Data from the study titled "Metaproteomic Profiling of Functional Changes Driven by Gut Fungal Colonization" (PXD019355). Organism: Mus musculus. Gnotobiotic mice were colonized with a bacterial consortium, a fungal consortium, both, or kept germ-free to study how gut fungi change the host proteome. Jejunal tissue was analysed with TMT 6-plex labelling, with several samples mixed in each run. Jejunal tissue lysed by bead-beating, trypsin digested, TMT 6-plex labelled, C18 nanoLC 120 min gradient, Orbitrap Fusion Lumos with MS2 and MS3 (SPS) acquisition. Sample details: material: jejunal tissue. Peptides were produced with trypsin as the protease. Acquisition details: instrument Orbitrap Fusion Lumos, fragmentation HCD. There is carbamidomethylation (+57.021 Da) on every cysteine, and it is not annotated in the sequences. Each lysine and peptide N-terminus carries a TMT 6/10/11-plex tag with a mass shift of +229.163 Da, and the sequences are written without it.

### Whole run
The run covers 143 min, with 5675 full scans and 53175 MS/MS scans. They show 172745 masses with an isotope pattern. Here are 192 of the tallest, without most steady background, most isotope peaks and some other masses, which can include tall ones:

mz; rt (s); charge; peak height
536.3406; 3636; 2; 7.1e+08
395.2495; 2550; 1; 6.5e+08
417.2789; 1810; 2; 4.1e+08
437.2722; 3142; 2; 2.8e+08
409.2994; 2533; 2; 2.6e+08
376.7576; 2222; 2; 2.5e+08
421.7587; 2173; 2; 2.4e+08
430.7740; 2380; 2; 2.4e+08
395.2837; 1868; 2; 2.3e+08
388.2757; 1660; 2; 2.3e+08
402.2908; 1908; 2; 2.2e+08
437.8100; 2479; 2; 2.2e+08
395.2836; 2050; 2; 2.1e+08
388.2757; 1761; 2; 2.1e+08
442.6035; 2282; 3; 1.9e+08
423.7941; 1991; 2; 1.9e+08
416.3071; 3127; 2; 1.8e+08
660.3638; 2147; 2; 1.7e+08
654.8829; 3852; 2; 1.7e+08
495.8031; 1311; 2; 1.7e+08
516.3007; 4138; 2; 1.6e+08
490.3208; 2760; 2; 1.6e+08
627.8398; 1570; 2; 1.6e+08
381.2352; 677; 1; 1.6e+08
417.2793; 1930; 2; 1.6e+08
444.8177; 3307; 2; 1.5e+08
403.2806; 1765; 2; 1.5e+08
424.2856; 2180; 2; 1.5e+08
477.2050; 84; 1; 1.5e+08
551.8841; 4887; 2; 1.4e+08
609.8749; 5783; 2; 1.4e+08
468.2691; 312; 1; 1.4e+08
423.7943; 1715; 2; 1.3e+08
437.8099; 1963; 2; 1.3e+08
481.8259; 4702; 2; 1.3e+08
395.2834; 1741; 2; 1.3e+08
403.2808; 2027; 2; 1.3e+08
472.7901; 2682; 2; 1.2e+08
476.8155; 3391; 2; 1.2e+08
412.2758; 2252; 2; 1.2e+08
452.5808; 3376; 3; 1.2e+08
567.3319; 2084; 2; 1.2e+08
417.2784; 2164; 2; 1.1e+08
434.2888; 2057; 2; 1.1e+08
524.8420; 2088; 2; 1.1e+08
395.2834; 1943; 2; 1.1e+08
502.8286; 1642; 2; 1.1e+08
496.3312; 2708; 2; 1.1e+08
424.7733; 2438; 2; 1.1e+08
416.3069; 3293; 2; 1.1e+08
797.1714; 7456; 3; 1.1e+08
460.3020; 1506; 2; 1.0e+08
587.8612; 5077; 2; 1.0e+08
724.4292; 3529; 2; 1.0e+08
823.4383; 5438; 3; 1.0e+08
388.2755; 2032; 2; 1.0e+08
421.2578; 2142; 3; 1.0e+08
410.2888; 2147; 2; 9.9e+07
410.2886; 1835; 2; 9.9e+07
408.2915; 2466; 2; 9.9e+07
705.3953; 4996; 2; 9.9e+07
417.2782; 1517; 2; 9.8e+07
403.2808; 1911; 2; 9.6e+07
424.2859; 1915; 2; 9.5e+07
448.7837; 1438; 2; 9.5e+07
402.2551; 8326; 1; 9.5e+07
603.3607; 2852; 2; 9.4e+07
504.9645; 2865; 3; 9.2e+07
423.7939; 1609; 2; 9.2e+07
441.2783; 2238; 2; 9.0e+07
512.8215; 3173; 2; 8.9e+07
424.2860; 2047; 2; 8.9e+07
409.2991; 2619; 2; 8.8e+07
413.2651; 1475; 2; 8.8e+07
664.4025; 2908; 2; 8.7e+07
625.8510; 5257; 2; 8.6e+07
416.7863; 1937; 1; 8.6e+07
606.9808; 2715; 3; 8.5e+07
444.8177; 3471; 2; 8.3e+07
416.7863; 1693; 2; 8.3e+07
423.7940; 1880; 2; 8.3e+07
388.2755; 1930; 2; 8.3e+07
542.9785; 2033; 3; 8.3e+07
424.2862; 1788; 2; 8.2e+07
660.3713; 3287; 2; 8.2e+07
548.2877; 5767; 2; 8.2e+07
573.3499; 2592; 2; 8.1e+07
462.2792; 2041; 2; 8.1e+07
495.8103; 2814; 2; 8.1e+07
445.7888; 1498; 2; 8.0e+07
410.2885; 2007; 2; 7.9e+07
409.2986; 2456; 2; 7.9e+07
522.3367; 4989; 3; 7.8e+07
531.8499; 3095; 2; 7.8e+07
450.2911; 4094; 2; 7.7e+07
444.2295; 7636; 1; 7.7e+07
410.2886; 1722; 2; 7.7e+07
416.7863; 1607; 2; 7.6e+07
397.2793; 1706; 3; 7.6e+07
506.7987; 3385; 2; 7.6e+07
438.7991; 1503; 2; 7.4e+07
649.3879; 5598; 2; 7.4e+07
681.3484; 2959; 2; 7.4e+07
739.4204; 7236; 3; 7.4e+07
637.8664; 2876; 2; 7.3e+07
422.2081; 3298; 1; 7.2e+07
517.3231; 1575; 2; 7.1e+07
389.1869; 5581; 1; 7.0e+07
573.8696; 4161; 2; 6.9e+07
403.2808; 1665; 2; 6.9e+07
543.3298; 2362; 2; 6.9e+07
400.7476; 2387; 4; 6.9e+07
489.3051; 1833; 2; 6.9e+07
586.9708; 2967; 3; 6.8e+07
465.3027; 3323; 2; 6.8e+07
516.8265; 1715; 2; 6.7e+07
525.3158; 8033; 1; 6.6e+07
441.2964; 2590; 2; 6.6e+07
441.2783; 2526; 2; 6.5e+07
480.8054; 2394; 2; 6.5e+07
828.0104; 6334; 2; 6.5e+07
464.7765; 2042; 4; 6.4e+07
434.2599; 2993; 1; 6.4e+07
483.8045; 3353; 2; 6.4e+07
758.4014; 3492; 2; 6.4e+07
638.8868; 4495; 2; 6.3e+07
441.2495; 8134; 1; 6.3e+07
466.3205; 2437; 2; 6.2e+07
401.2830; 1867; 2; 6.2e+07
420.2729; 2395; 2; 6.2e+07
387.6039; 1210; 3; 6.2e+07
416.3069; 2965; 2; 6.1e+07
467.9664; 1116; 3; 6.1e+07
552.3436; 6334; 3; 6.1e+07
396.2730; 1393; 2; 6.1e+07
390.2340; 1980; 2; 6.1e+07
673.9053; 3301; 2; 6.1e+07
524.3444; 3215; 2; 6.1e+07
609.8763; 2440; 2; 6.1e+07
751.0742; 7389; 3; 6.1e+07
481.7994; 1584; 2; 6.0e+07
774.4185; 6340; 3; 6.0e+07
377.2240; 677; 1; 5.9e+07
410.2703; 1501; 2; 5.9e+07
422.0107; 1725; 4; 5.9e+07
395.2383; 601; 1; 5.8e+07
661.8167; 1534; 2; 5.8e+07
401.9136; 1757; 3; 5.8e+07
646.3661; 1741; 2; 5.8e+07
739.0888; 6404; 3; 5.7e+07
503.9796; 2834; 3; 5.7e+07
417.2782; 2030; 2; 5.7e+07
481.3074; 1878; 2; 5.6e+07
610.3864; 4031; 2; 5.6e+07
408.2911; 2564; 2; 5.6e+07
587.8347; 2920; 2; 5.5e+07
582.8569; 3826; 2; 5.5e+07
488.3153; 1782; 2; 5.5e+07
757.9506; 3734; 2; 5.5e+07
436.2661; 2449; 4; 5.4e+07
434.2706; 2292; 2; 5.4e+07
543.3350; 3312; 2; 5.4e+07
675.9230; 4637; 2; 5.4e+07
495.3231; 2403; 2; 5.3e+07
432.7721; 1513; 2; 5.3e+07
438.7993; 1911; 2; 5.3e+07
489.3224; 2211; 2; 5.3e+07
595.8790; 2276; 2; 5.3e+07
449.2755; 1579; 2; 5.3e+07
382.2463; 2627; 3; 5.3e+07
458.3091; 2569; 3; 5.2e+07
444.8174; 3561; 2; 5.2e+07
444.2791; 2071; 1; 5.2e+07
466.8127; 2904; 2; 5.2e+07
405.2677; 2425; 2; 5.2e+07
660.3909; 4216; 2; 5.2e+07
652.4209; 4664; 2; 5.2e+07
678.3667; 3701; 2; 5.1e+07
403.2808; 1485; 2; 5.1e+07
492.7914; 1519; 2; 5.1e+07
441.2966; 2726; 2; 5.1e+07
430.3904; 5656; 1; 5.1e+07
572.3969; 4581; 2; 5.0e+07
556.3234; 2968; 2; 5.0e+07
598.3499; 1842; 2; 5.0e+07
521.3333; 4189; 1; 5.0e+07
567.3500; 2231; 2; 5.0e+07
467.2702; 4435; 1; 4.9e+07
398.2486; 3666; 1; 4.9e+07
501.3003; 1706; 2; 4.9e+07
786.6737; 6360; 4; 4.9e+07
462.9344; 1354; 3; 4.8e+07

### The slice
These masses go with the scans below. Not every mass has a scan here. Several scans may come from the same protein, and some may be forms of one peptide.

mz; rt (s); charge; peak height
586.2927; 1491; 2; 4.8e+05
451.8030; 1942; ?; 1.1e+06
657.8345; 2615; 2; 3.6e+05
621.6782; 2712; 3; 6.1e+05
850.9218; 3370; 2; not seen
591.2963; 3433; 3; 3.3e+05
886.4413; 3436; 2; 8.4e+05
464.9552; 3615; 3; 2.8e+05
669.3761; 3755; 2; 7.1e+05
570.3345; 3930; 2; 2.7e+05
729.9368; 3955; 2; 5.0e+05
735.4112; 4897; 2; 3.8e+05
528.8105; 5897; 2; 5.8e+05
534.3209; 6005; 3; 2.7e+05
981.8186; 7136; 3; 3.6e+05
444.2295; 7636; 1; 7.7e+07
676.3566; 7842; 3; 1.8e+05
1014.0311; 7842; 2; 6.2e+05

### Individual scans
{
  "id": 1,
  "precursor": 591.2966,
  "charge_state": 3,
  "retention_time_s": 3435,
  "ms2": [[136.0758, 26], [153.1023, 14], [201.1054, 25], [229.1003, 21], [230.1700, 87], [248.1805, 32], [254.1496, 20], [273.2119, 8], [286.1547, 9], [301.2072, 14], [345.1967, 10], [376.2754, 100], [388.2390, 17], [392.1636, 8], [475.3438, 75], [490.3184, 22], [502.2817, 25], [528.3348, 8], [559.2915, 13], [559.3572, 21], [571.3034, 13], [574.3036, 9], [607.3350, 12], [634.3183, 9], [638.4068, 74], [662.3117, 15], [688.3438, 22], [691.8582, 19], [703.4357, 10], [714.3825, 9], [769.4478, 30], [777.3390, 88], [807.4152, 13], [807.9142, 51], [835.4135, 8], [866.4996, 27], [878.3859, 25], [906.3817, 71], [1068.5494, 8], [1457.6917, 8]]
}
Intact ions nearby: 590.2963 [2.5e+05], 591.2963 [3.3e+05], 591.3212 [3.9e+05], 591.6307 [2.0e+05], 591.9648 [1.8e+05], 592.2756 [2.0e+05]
Best match: ASNCDEPMYVK - 99%
From: Small ribosomal subunit protein eS12 (Rps12, P63323)
Peak identities:
  376.28 y1+
  475.34 y2+
  638.41 y3+
  769.45 y4+
  866.50 y5+
  301.21 b1+
  388.24 b2+
  502.28 b3+
  662.31 b4+
  777.34 b5+
  906.38 b6+
  273.21 a1+
  634.32 a4+
  878.39 a6+
  201.11 PM-CO internal
  229.10 PM internal
  392.16 PMY internal
  136.08 immonium Y
  230.17 tag ion

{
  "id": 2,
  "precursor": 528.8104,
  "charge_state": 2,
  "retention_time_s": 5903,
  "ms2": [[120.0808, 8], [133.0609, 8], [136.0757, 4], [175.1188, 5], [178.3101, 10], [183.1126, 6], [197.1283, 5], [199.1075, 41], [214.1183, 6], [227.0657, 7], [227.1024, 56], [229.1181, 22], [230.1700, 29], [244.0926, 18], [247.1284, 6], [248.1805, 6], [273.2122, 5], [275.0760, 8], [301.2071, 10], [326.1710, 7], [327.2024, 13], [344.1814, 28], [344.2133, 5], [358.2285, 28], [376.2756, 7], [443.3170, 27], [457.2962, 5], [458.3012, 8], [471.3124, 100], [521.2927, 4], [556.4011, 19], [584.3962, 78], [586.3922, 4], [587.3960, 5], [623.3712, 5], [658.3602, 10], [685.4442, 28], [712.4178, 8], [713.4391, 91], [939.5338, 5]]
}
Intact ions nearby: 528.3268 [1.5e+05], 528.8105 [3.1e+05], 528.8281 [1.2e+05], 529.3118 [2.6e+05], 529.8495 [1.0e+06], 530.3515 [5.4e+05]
Best match: AGLLEPEV - 99%
From: Carnitine O-palmitoyltransferase 2, mitochondrial (Cpt2, P52825)
Peak identities:
  247.13 y2+
  344.18 y3+
  301.21 b1+
  358.23 b2+
  471.31 b3+
  584.40 b4+
  713.44 b5+
  939.53 b7+
  229.12 y2-H2O+
  326.17 y3-H2O+
  273.21 a1+
  443.32 a3+
  556.40 a4+
  685.44 a5+
  199.11 EP-CO internal
  227.10 EP internal
  230.17 tag ion

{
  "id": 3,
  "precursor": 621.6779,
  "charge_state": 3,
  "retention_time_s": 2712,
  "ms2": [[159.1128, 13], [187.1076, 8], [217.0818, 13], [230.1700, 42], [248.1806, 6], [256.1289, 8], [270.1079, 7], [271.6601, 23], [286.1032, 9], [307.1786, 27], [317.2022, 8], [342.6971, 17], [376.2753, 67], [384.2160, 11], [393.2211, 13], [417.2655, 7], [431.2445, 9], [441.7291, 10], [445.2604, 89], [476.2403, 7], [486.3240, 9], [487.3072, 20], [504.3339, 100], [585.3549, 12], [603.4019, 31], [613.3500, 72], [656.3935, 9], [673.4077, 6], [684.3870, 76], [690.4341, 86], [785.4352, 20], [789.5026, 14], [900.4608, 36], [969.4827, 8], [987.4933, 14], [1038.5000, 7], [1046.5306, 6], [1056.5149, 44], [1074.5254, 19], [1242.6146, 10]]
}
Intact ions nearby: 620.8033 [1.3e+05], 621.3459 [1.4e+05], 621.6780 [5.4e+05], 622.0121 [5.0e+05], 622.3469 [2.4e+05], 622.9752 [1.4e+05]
Best match: SQPAATDSSVSVQK - 99%
From: Carnitine O-palmitoyltransferase 2, mitochondrial (Cpt2, P52825)
Peak identities:
  376.28 y1+
  504.33 y2+
  603.40 y3+
  690.43 y4+
  789.50 y5+
  317.20 b1+
  445.26 b2+
  613.35 b4+
  684.39 b5+
  785.44 b6+
  900.46 b7+
  987.49 b8+
  1074.53 b9+
  486.32 y2-H2O+
  487.31 y2-NH3+
  673.41 y4-NH3+
  969.48 b8-H2O+
  1056.51 b9-H2O+
  1242.61 b11-H2O+
  417.27 a2+
  585.35 a4+
  656.39 a5+
  1046.53 a9+
  159.11 SV-CO internal
  187.11 SV internal
  217.08 TD internal
  230.17 tag ion

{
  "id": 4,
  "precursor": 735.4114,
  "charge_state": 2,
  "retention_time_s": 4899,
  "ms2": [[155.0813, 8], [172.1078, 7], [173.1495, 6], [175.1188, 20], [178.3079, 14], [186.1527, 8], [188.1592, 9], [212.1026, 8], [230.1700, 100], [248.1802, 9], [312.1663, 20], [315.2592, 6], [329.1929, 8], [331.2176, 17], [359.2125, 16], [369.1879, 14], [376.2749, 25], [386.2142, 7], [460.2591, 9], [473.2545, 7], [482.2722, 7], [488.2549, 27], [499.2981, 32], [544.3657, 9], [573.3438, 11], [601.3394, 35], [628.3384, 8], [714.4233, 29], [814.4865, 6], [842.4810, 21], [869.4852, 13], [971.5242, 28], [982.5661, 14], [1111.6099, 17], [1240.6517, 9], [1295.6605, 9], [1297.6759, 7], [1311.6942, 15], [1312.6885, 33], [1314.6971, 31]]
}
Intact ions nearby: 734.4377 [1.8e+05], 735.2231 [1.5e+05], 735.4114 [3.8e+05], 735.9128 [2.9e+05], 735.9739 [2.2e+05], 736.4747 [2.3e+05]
Best match: EELIQELGPGR - 99%
From: Cytochrome P450 2S1 (Cyp2s1, Q9DBX6)
Peak identities:
  175.12 y1+
  329.19 y3+
  386.21 y4+
  499.30 y5+
  628.34 y6+
  869.49 y8+
  982.57 y9+
  1111.61 y10+
  359.21 b1+
  488.25 b2+
  601.34 b3+
  714.42 b4+
  842.48 b5+
  971.52 b6+
  312.17 y3-NH3+
  369.19 y4-NH3+
  482.27 y5-NH3+
  331.22 a1+
  460.26 a2+
  573.34 a3+
  814.49 a5+
  155.08 GP internal
  212.10 GPG internal
  230.17 tag ion

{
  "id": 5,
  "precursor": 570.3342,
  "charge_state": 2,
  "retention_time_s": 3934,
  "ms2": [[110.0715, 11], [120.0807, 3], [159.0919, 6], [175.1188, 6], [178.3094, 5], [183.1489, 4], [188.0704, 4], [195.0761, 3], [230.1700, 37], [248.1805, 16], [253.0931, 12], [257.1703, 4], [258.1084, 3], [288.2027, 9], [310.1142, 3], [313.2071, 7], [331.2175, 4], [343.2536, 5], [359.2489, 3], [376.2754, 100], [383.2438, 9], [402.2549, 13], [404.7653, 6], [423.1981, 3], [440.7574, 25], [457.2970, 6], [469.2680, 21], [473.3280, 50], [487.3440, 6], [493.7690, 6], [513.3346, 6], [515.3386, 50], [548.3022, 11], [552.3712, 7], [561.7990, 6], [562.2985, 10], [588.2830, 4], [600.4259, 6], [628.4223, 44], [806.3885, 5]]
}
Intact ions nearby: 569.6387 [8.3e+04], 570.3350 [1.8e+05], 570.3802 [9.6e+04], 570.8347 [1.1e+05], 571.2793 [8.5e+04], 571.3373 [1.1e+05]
Best match: TALIHDGLA - 99%
From: Small ribosomal subunit protein eS12 (Rps12, P63323)
Peak identities:
  331.22 b1+
  402.25 b2+
  515.34 b3+
  628.42 b4+
  383.24 b5++
  440.76 b6++
  469.27 b7++
  487.34 a3+
  600.43 a4+
  310.11 HDG internal
  423.20 IHDG internal
  110.07 immonium H
  230.17 tag ion

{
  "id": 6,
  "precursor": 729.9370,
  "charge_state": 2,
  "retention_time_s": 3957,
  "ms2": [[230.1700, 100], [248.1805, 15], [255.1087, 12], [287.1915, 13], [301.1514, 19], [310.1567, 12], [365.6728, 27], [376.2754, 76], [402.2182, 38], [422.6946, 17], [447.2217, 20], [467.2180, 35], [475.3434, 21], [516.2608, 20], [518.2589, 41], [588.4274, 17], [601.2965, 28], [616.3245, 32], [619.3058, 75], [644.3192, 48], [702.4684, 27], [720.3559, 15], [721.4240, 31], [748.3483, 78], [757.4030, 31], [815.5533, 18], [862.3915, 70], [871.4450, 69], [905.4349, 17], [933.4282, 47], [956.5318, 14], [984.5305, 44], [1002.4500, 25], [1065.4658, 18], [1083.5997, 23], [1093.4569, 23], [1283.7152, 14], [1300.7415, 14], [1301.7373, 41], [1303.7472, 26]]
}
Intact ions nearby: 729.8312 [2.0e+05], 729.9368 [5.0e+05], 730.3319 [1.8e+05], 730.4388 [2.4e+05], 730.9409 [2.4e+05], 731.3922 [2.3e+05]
Best match: GDNQLNLVK - 99%
From: Isoleucine--tRNA ligase, cytoplasmic (Iars1, Q8BU30)
Peak identities:
  376.28 y1+
  475.34 y2+
  588.43 y3+
  702.47 y4+
  815.55 y5+
  287.19 b1+
  402.22 b2+
  516.26 b3+
  644.32 b4+
  757.40 b5+
  871.45 b6+
  984.53 b7+
  1083.60 b8+
  616.32 a4+
  956.53 a7+
  721.42 parent-NH3++
  230.17 tag ion

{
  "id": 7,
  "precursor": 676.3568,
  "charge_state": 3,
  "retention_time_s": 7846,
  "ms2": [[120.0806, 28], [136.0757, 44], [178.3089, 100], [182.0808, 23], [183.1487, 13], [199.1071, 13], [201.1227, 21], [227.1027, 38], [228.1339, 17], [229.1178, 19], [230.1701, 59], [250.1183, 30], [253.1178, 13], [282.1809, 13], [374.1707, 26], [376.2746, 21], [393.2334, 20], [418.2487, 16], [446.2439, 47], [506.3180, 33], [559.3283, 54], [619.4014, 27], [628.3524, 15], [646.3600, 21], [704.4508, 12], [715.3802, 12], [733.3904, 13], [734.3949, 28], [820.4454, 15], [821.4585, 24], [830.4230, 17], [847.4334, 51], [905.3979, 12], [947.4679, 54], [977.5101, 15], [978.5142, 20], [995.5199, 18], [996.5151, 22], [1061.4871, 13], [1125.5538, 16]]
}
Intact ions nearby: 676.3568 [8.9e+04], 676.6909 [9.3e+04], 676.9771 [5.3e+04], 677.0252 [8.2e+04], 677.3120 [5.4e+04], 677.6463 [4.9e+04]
Best match: YILSDSSPVPEFPLAY - 90%
From: Carnitine O-palmitoyltransferase 2, mitochondrial (Cpt2, P52825)
Peak identities:
  182.08 y1+
  253.12 y2+
  393.23 b1+
  506.32 b2+
  619.40 b3+
  821.46 b5+
  995.52 b7+
  977.51 b7-H2O+
  282.18 PLA internal
  374.17 PEF internal
  120.08 immonium F
  136.08 immonium Y
  230.17 tag ion
  996.52 b7+ iso1

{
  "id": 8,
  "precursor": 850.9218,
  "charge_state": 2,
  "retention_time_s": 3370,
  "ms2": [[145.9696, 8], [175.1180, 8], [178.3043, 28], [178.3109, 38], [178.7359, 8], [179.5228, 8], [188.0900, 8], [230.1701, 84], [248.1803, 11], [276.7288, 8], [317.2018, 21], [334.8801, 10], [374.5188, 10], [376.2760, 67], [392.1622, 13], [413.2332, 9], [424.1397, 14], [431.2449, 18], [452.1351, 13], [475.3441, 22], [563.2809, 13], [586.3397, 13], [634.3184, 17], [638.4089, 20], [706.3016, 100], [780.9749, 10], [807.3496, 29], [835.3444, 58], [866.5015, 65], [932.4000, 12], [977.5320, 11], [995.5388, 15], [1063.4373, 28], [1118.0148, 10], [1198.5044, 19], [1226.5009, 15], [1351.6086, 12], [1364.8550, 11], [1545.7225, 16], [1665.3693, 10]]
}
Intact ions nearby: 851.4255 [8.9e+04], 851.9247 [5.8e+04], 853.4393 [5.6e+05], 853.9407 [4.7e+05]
Against scan 1, this peptide measures about 71.04 Da lighter. The peaks in common include that scan's y1+, y2+, y3+ and y5+. Moved by the same mass: scan 1's b2+ to 317.20 (b1+ here), b3+ to 431.24 (b2+ here), b5+ to 706.30 (b4+ here), b6+ to 835.34 (b5+ here).
Best match: SNCDEPMYVK - 99%
From: Small ribosomal subunit protein eS12 (Rps12, P63323)
Peak identities:
  376.28 y1+
  475.34 y2+
  638.41 y3+
  866.50 y5+
  995.54 y6+
  317.20 b1+
  431.24 b2+
  706.30 b4+
  835.34 b5+
  932.40 b6+
  1063.44 b7+
  1226.50 b8+
  977.53 y6-H2O+
  413.23 b2-H2O+
  563.28 a3+
  807.35 a5+
  1198.50 a8+
  392.16 PMY internal
  230.17 tag ion

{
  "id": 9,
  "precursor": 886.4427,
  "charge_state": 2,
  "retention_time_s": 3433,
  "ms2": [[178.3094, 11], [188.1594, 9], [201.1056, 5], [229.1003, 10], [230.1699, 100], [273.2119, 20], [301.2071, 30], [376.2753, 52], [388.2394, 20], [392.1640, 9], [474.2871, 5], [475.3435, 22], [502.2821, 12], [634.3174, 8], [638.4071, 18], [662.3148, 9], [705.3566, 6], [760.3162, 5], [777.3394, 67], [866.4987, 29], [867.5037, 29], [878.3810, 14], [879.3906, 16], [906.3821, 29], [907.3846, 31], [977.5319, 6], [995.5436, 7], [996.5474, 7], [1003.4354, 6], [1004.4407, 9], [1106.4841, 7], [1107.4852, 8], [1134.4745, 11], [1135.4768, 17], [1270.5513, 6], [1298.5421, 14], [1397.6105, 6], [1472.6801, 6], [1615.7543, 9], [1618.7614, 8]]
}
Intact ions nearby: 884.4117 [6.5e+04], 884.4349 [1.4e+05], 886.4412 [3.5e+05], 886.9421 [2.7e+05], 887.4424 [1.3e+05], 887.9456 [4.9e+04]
Same neutral mass as scan 1, at another charge and at about the same time. The peaks in common include scan 1's b3+, b4+, b5+, b6+, y1+, y2+, y3+ and y5+.
Best match: ASNCDEPMYVK - 99%
From: Small ribosomal subunit protein eS12 (Rps12, P63323)
Peak identities:
  376.28 y1+
  475.34 y2+
  638.41 y3+
  866.50 y5+
  995.54 y6+
  301.21 b1+
  388.24 b2+
  502.28 b3+
  662.31 b4+
  777.34 b5+
  906.38 b6+
  1003.44 b7+
  1134.47 b8+
  977.53 y6-H2O+
  760.32 b5-NH3+
  273.21 a1+
  474.29 a3+
  634.32 a4+
  878.38 a6+
  1106.48 a8+
  201.11 PM-CO internal
  229.10 PM internal
  392.16 PMY internal
  230.17 tag ion
  867.50 y5+ iso1
  879.39 a6+ iso1
  907.38 b6+ iso1
  996.55 y6+ iso1
  1107.49 a8+ iso1

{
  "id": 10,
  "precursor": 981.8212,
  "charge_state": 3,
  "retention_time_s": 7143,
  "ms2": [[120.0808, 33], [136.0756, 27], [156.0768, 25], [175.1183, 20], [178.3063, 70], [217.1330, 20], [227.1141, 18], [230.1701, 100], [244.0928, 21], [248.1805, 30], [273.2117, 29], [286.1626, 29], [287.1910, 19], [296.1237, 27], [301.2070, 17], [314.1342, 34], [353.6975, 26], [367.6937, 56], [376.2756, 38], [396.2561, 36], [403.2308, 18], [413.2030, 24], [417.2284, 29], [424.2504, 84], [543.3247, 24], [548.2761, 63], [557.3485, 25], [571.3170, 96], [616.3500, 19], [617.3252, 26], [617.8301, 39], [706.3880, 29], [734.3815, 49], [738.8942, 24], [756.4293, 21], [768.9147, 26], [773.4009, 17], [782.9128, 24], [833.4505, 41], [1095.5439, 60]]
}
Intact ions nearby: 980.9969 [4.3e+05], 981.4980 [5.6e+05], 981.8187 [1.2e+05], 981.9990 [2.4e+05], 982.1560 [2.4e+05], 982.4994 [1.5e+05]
Best match: GHFYVFDVLDQDGNIVNPSEIQAH - 90%
From: Carnitine O-palmitoyltransferase 2, mitochondrial (Cpt2, P52825)
Peak identities:
  156.08 y1+
  227.11 y2+
  287.19 b1+
  424.25 b2+
  571.32 b3+
  286.16 b3++
  734.38 b4+
  367.69 b4++
  833.45 b5+
  417.23 b5++
  1095.54 b7+
  548.28 b7++
  396.26 a2+
  543.32 a3+
  706.39 a4+
  244.09 DQ internal
  296.12 PSE-H2O internal
  314.13 PSE internal
  120.08 immonium F
  136.08 immonium Y
  230.17 tag ion

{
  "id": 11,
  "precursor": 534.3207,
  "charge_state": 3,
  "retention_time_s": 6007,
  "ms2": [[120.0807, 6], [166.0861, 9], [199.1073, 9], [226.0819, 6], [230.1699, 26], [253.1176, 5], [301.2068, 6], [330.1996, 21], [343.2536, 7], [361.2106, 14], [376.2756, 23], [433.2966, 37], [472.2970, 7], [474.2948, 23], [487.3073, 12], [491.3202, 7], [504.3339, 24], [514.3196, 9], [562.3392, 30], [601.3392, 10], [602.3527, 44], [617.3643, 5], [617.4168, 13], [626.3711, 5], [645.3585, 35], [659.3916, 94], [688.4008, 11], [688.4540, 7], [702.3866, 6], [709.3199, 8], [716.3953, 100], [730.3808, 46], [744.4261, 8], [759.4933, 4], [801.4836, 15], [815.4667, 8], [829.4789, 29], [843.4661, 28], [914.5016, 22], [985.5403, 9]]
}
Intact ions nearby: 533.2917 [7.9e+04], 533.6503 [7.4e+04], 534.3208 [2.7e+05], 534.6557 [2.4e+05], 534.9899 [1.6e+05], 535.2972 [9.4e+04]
Best match: no confident match

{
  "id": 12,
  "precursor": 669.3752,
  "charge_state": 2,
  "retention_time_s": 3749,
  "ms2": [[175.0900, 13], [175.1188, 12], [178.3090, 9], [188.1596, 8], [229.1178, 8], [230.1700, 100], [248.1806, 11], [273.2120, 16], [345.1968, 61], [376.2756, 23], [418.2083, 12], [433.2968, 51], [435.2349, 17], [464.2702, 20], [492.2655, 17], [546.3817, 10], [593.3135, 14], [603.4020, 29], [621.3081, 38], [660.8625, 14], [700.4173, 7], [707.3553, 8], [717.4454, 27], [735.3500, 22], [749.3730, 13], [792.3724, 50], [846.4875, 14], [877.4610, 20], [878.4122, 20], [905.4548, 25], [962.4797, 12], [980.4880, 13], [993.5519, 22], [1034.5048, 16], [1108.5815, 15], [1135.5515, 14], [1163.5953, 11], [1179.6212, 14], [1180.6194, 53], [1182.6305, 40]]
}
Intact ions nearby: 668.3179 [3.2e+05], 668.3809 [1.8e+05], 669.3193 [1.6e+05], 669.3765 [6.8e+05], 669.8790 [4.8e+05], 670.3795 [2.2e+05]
Best match: DFENGIGK - 99%
From: Carnitine O-palmitoyltransferase 2, mitochondrial (Cpt2, P52825)
Peak identities:
  376.28 y1+
  433.30 y2+
  546.38 y3+
  603.40 y4+
  717.45 y5+
  846.49 y6+
  993.55 y7+
  345.20 b1+
  492.27 b2+
  621.31 b3+
  735.35 b4+
  792.37 b5+
  905.45 b6+
  962.48 b7+
  700.42 y5-NH3+
  464.27 a2+
  593.31 a3+
  707.36 a4+
  877.46 a6+
  660.86 parent-NH3++
  230.17 tag ion

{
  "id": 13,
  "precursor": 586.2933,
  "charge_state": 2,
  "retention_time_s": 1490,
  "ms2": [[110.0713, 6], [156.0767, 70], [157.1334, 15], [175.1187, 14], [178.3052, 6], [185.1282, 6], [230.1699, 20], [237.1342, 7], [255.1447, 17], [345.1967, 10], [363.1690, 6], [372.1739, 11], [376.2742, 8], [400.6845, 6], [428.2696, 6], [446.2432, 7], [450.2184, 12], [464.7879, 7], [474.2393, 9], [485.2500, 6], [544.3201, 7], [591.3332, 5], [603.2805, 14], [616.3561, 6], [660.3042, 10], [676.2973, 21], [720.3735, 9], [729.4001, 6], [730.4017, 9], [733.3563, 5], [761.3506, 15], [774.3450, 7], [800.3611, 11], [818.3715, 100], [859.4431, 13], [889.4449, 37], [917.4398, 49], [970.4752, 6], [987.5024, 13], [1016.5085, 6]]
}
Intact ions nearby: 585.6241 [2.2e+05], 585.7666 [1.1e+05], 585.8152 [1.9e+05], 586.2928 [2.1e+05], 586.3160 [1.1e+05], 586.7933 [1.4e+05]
Best match: DEEGTGVVH - 99%
From: Isoleucine--tRNA ligase, cytoplasmic (Iars1, Q8BU30)
Peak identities:
  156.08 y1+
  255.14 y2+
  345.20 b1+
  474.24 b2+
  603.28 b3+
  660.30 b4+
  761.35 b5+
  818.37 b6+
  917.44 b7+
  1016.51 b8+
  237.13 y2-H2O+
  800.36 b6-H2O+
  446.24 a2+
  733.36 a5+
  889.44 a7+
  110.07 immonium H
  230.17 tag ion

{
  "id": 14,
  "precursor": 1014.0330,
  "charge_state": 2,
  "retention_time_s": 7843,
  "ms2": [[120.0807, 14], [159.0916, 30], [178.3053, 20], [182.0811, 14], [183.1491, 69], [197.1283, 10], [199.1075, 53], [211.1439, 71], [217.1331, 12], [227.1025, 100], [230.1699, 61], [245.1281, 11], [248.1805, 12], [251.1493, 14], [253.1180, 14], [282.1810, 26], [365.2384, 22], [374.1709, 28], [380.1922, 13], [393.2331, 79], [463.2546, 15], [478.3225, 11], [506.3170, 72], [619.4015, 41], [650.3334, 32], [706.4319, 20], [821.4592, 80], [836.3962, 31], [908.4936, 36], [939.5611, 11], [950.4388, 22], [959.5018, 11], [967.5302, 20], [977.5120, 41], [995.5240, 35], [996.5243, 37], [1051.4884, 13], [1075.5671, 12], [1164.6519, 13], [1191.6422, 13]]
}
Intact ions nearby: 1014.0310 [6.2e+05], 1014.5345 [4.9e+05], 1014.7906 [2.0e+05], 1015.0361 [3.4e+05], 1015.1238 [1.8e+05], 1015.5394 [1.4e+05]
Same neutral mass as scan 7, in a different charge state and at about the same time. The peaks in common include scan 7's b1+, b2+, b3+, b5+, b7+, y1+ and y2+.
Best match: YILSDSSPVPEFPLAY - 99%
From: Carnitine O-palmitoyltransferase 2, mitochondrial (Cpt2, P52825)
Peak identities:
  182.08 y1+
  253.12 y2+
  463.25 y4+
  393.23 b1+
  506.32 b2+
  619.40 b3+
  706.43 b4+
  821.46 b5+
  908.49 b6+
  995.52 b7+
  1191.64 b9+
  977.51 b7-H2O+
  365.24 a1+
  478.32 a2+
  967.53 a7+
  183.15 PL-CO internal
  197.13 PV internal
  199.11 PE-CO internal
  211.14 PL internal
  217.13 FP-CO internal
  227.10 PE internal
  245.13 FP internal
  282.18 PLA internal
  374.17 PEF internal
  120.08 immonium F
  230.17 tag ion
  996.52 b7+ iso1

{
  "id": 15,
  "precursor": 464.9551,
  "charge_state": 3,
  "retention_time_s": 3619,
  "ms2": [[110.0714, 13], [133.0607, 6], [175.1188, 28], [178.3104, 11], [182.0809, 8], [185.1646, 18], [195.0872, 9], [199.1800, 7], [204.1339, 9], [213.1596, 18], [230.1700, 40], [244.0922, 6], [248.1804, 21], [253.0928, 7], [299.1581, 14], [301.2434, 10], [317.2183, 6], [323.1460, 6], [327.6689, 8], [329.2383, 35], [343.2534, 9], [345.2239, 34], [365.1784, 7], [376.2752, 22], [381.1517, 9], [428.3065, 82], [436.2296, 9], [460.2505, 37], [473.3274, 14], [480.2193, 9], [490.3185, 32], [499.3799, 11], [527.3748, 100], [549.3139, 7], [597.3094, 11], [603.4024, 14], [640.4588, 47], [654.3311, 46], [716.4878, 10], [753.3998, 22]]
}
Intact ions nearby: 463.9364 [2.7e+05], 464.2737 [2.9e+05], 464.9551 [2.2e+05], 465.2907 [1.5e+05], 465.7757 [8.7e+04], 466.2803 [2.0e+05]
Best match: VVVLVGHDAVR - 99%
From: Cytochrome P450 2S1 (Cyp2s1, Q9DBX6)
Peak identities:
  175.12 y1+
  345.22 y3+
  460.25 y4+
  597.31 y5+
  299.16 y5++
  654.33 y6+
  327.67 y6++
  753.40 y7+
  329.24 b1+
  428.31 b2+
  527.37 b3+
  640.46 b4+
  301.24 a1+
  499.38 a3+
  185.16 VL-CO internal
  195.09 GH internal
  213.16 VL internal
  253.09 HD internal
  381.15 GHDA internal
  110.07 immonium H
  230.17 tag ion

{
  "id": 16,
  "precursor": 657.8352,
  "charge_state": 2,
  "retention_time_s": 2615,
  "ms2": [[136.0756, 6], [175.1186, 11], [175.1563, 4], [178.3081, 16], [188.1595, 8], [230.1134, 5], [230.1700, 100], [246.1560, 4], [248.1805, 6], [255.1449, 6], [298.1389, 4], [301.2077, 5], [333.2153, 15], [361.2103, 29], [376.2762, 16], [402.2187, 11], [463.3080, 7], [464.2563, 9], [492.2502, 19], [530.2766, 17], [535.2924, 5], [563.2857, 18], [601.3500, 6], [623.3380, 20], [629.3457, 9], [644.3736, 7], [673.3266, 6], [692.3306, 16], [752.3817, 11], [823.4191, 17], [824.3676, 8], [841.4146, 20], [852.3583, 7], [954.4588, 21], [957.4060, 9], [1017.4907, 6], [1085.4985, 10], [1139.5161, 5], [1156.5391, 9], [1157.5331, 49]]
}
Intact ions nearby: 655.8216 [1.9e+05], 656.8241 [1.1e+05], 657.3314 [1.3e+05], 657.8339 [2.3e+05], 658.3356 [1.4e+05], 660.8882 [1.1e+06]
Best match: MMAECSK - 99%
From: Carnitine O-palmitoyltransferase 2, mitochondrial (Cpt2, P52825)
Peak identities:
  376.28 y1+
  463.31 y2+
  623.34 y3+
  752.38 y4+
  823.42 y5+
  954.46 y6+
  361.21 b1+
  492.25 b2+
  563.29 b3+
  692.33 b4+
  852.36 b5+
  333.22 a1+
  464.26 a2+
  535.29 a3+
  824.37 a5+
  230.17 tag ion

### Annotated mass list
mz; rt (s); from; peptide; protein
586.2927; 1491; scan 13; DEEGTGVVH; Iars1
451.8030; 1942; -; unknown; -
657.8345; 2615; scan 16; MMAECSK; Cpt2
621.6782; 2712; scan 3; SQPAATDSSVSVQK; Cpt2
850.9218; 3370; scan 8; SNCDEPMYVK; Rps12
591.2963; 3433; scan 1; ASNCDEPMYVK; Rps12
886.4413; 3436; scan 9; ASNCDEPMYVK; Rps12
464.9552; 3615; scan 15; VVVLVGHDAVR; Cyp2s1
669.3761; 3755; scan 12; DFENGIGK; Cpt2
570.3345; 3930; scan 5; TALIHDGLA; Rps12
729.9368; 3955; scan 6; GDNQLNLVK; Iars1
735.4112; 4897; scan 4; EELIQELGPGR; Cyp2s1
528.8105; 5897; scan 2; AGLLEPEV; Cpt2
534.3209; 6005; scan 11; unknown; -
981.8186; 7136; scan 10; GHFYVFDVLDQDGNIVNPSEIQAH; Cpt2
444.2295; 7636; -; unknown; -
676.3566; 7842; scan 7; YILSDSSPVPEFPLAY; Cpt2
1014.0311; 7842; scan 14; YILSDSSPVPEFPLAY; Cpt2

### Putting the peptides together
- Scans 1, 5, 8 and 9: 3 peptides of Small ribosomal subunit protein eS12 (Rps12, P63323). These scans cover residues 24-32 and 53-63 of its 132 residues.
- Scans 2, 3, 7, 10, 12, 14 and 16: 6 peptides of Carnitine O-palmitoyltransferase 2, mitochondrial (Cpt2, P52825). These scans cover residues 86-93, 168-175, 249-272, 275-290, 401-414 and 531-537 of its 658 residues.
- Scans 4 and 15: 2 peptides of Cytochrome P450 2S1 (Cyp2s1, Q9DBX6). These scans cover residues 79-89 and 331-341 of its 501 residues.
- Scans 6 and 13: 2 peptides of Isoleucine--tRNA ligase, cytoplasmic (Iars1, Q8BU30). These scans cover residues 315-323 and 1105-1113 of its 1262 residues.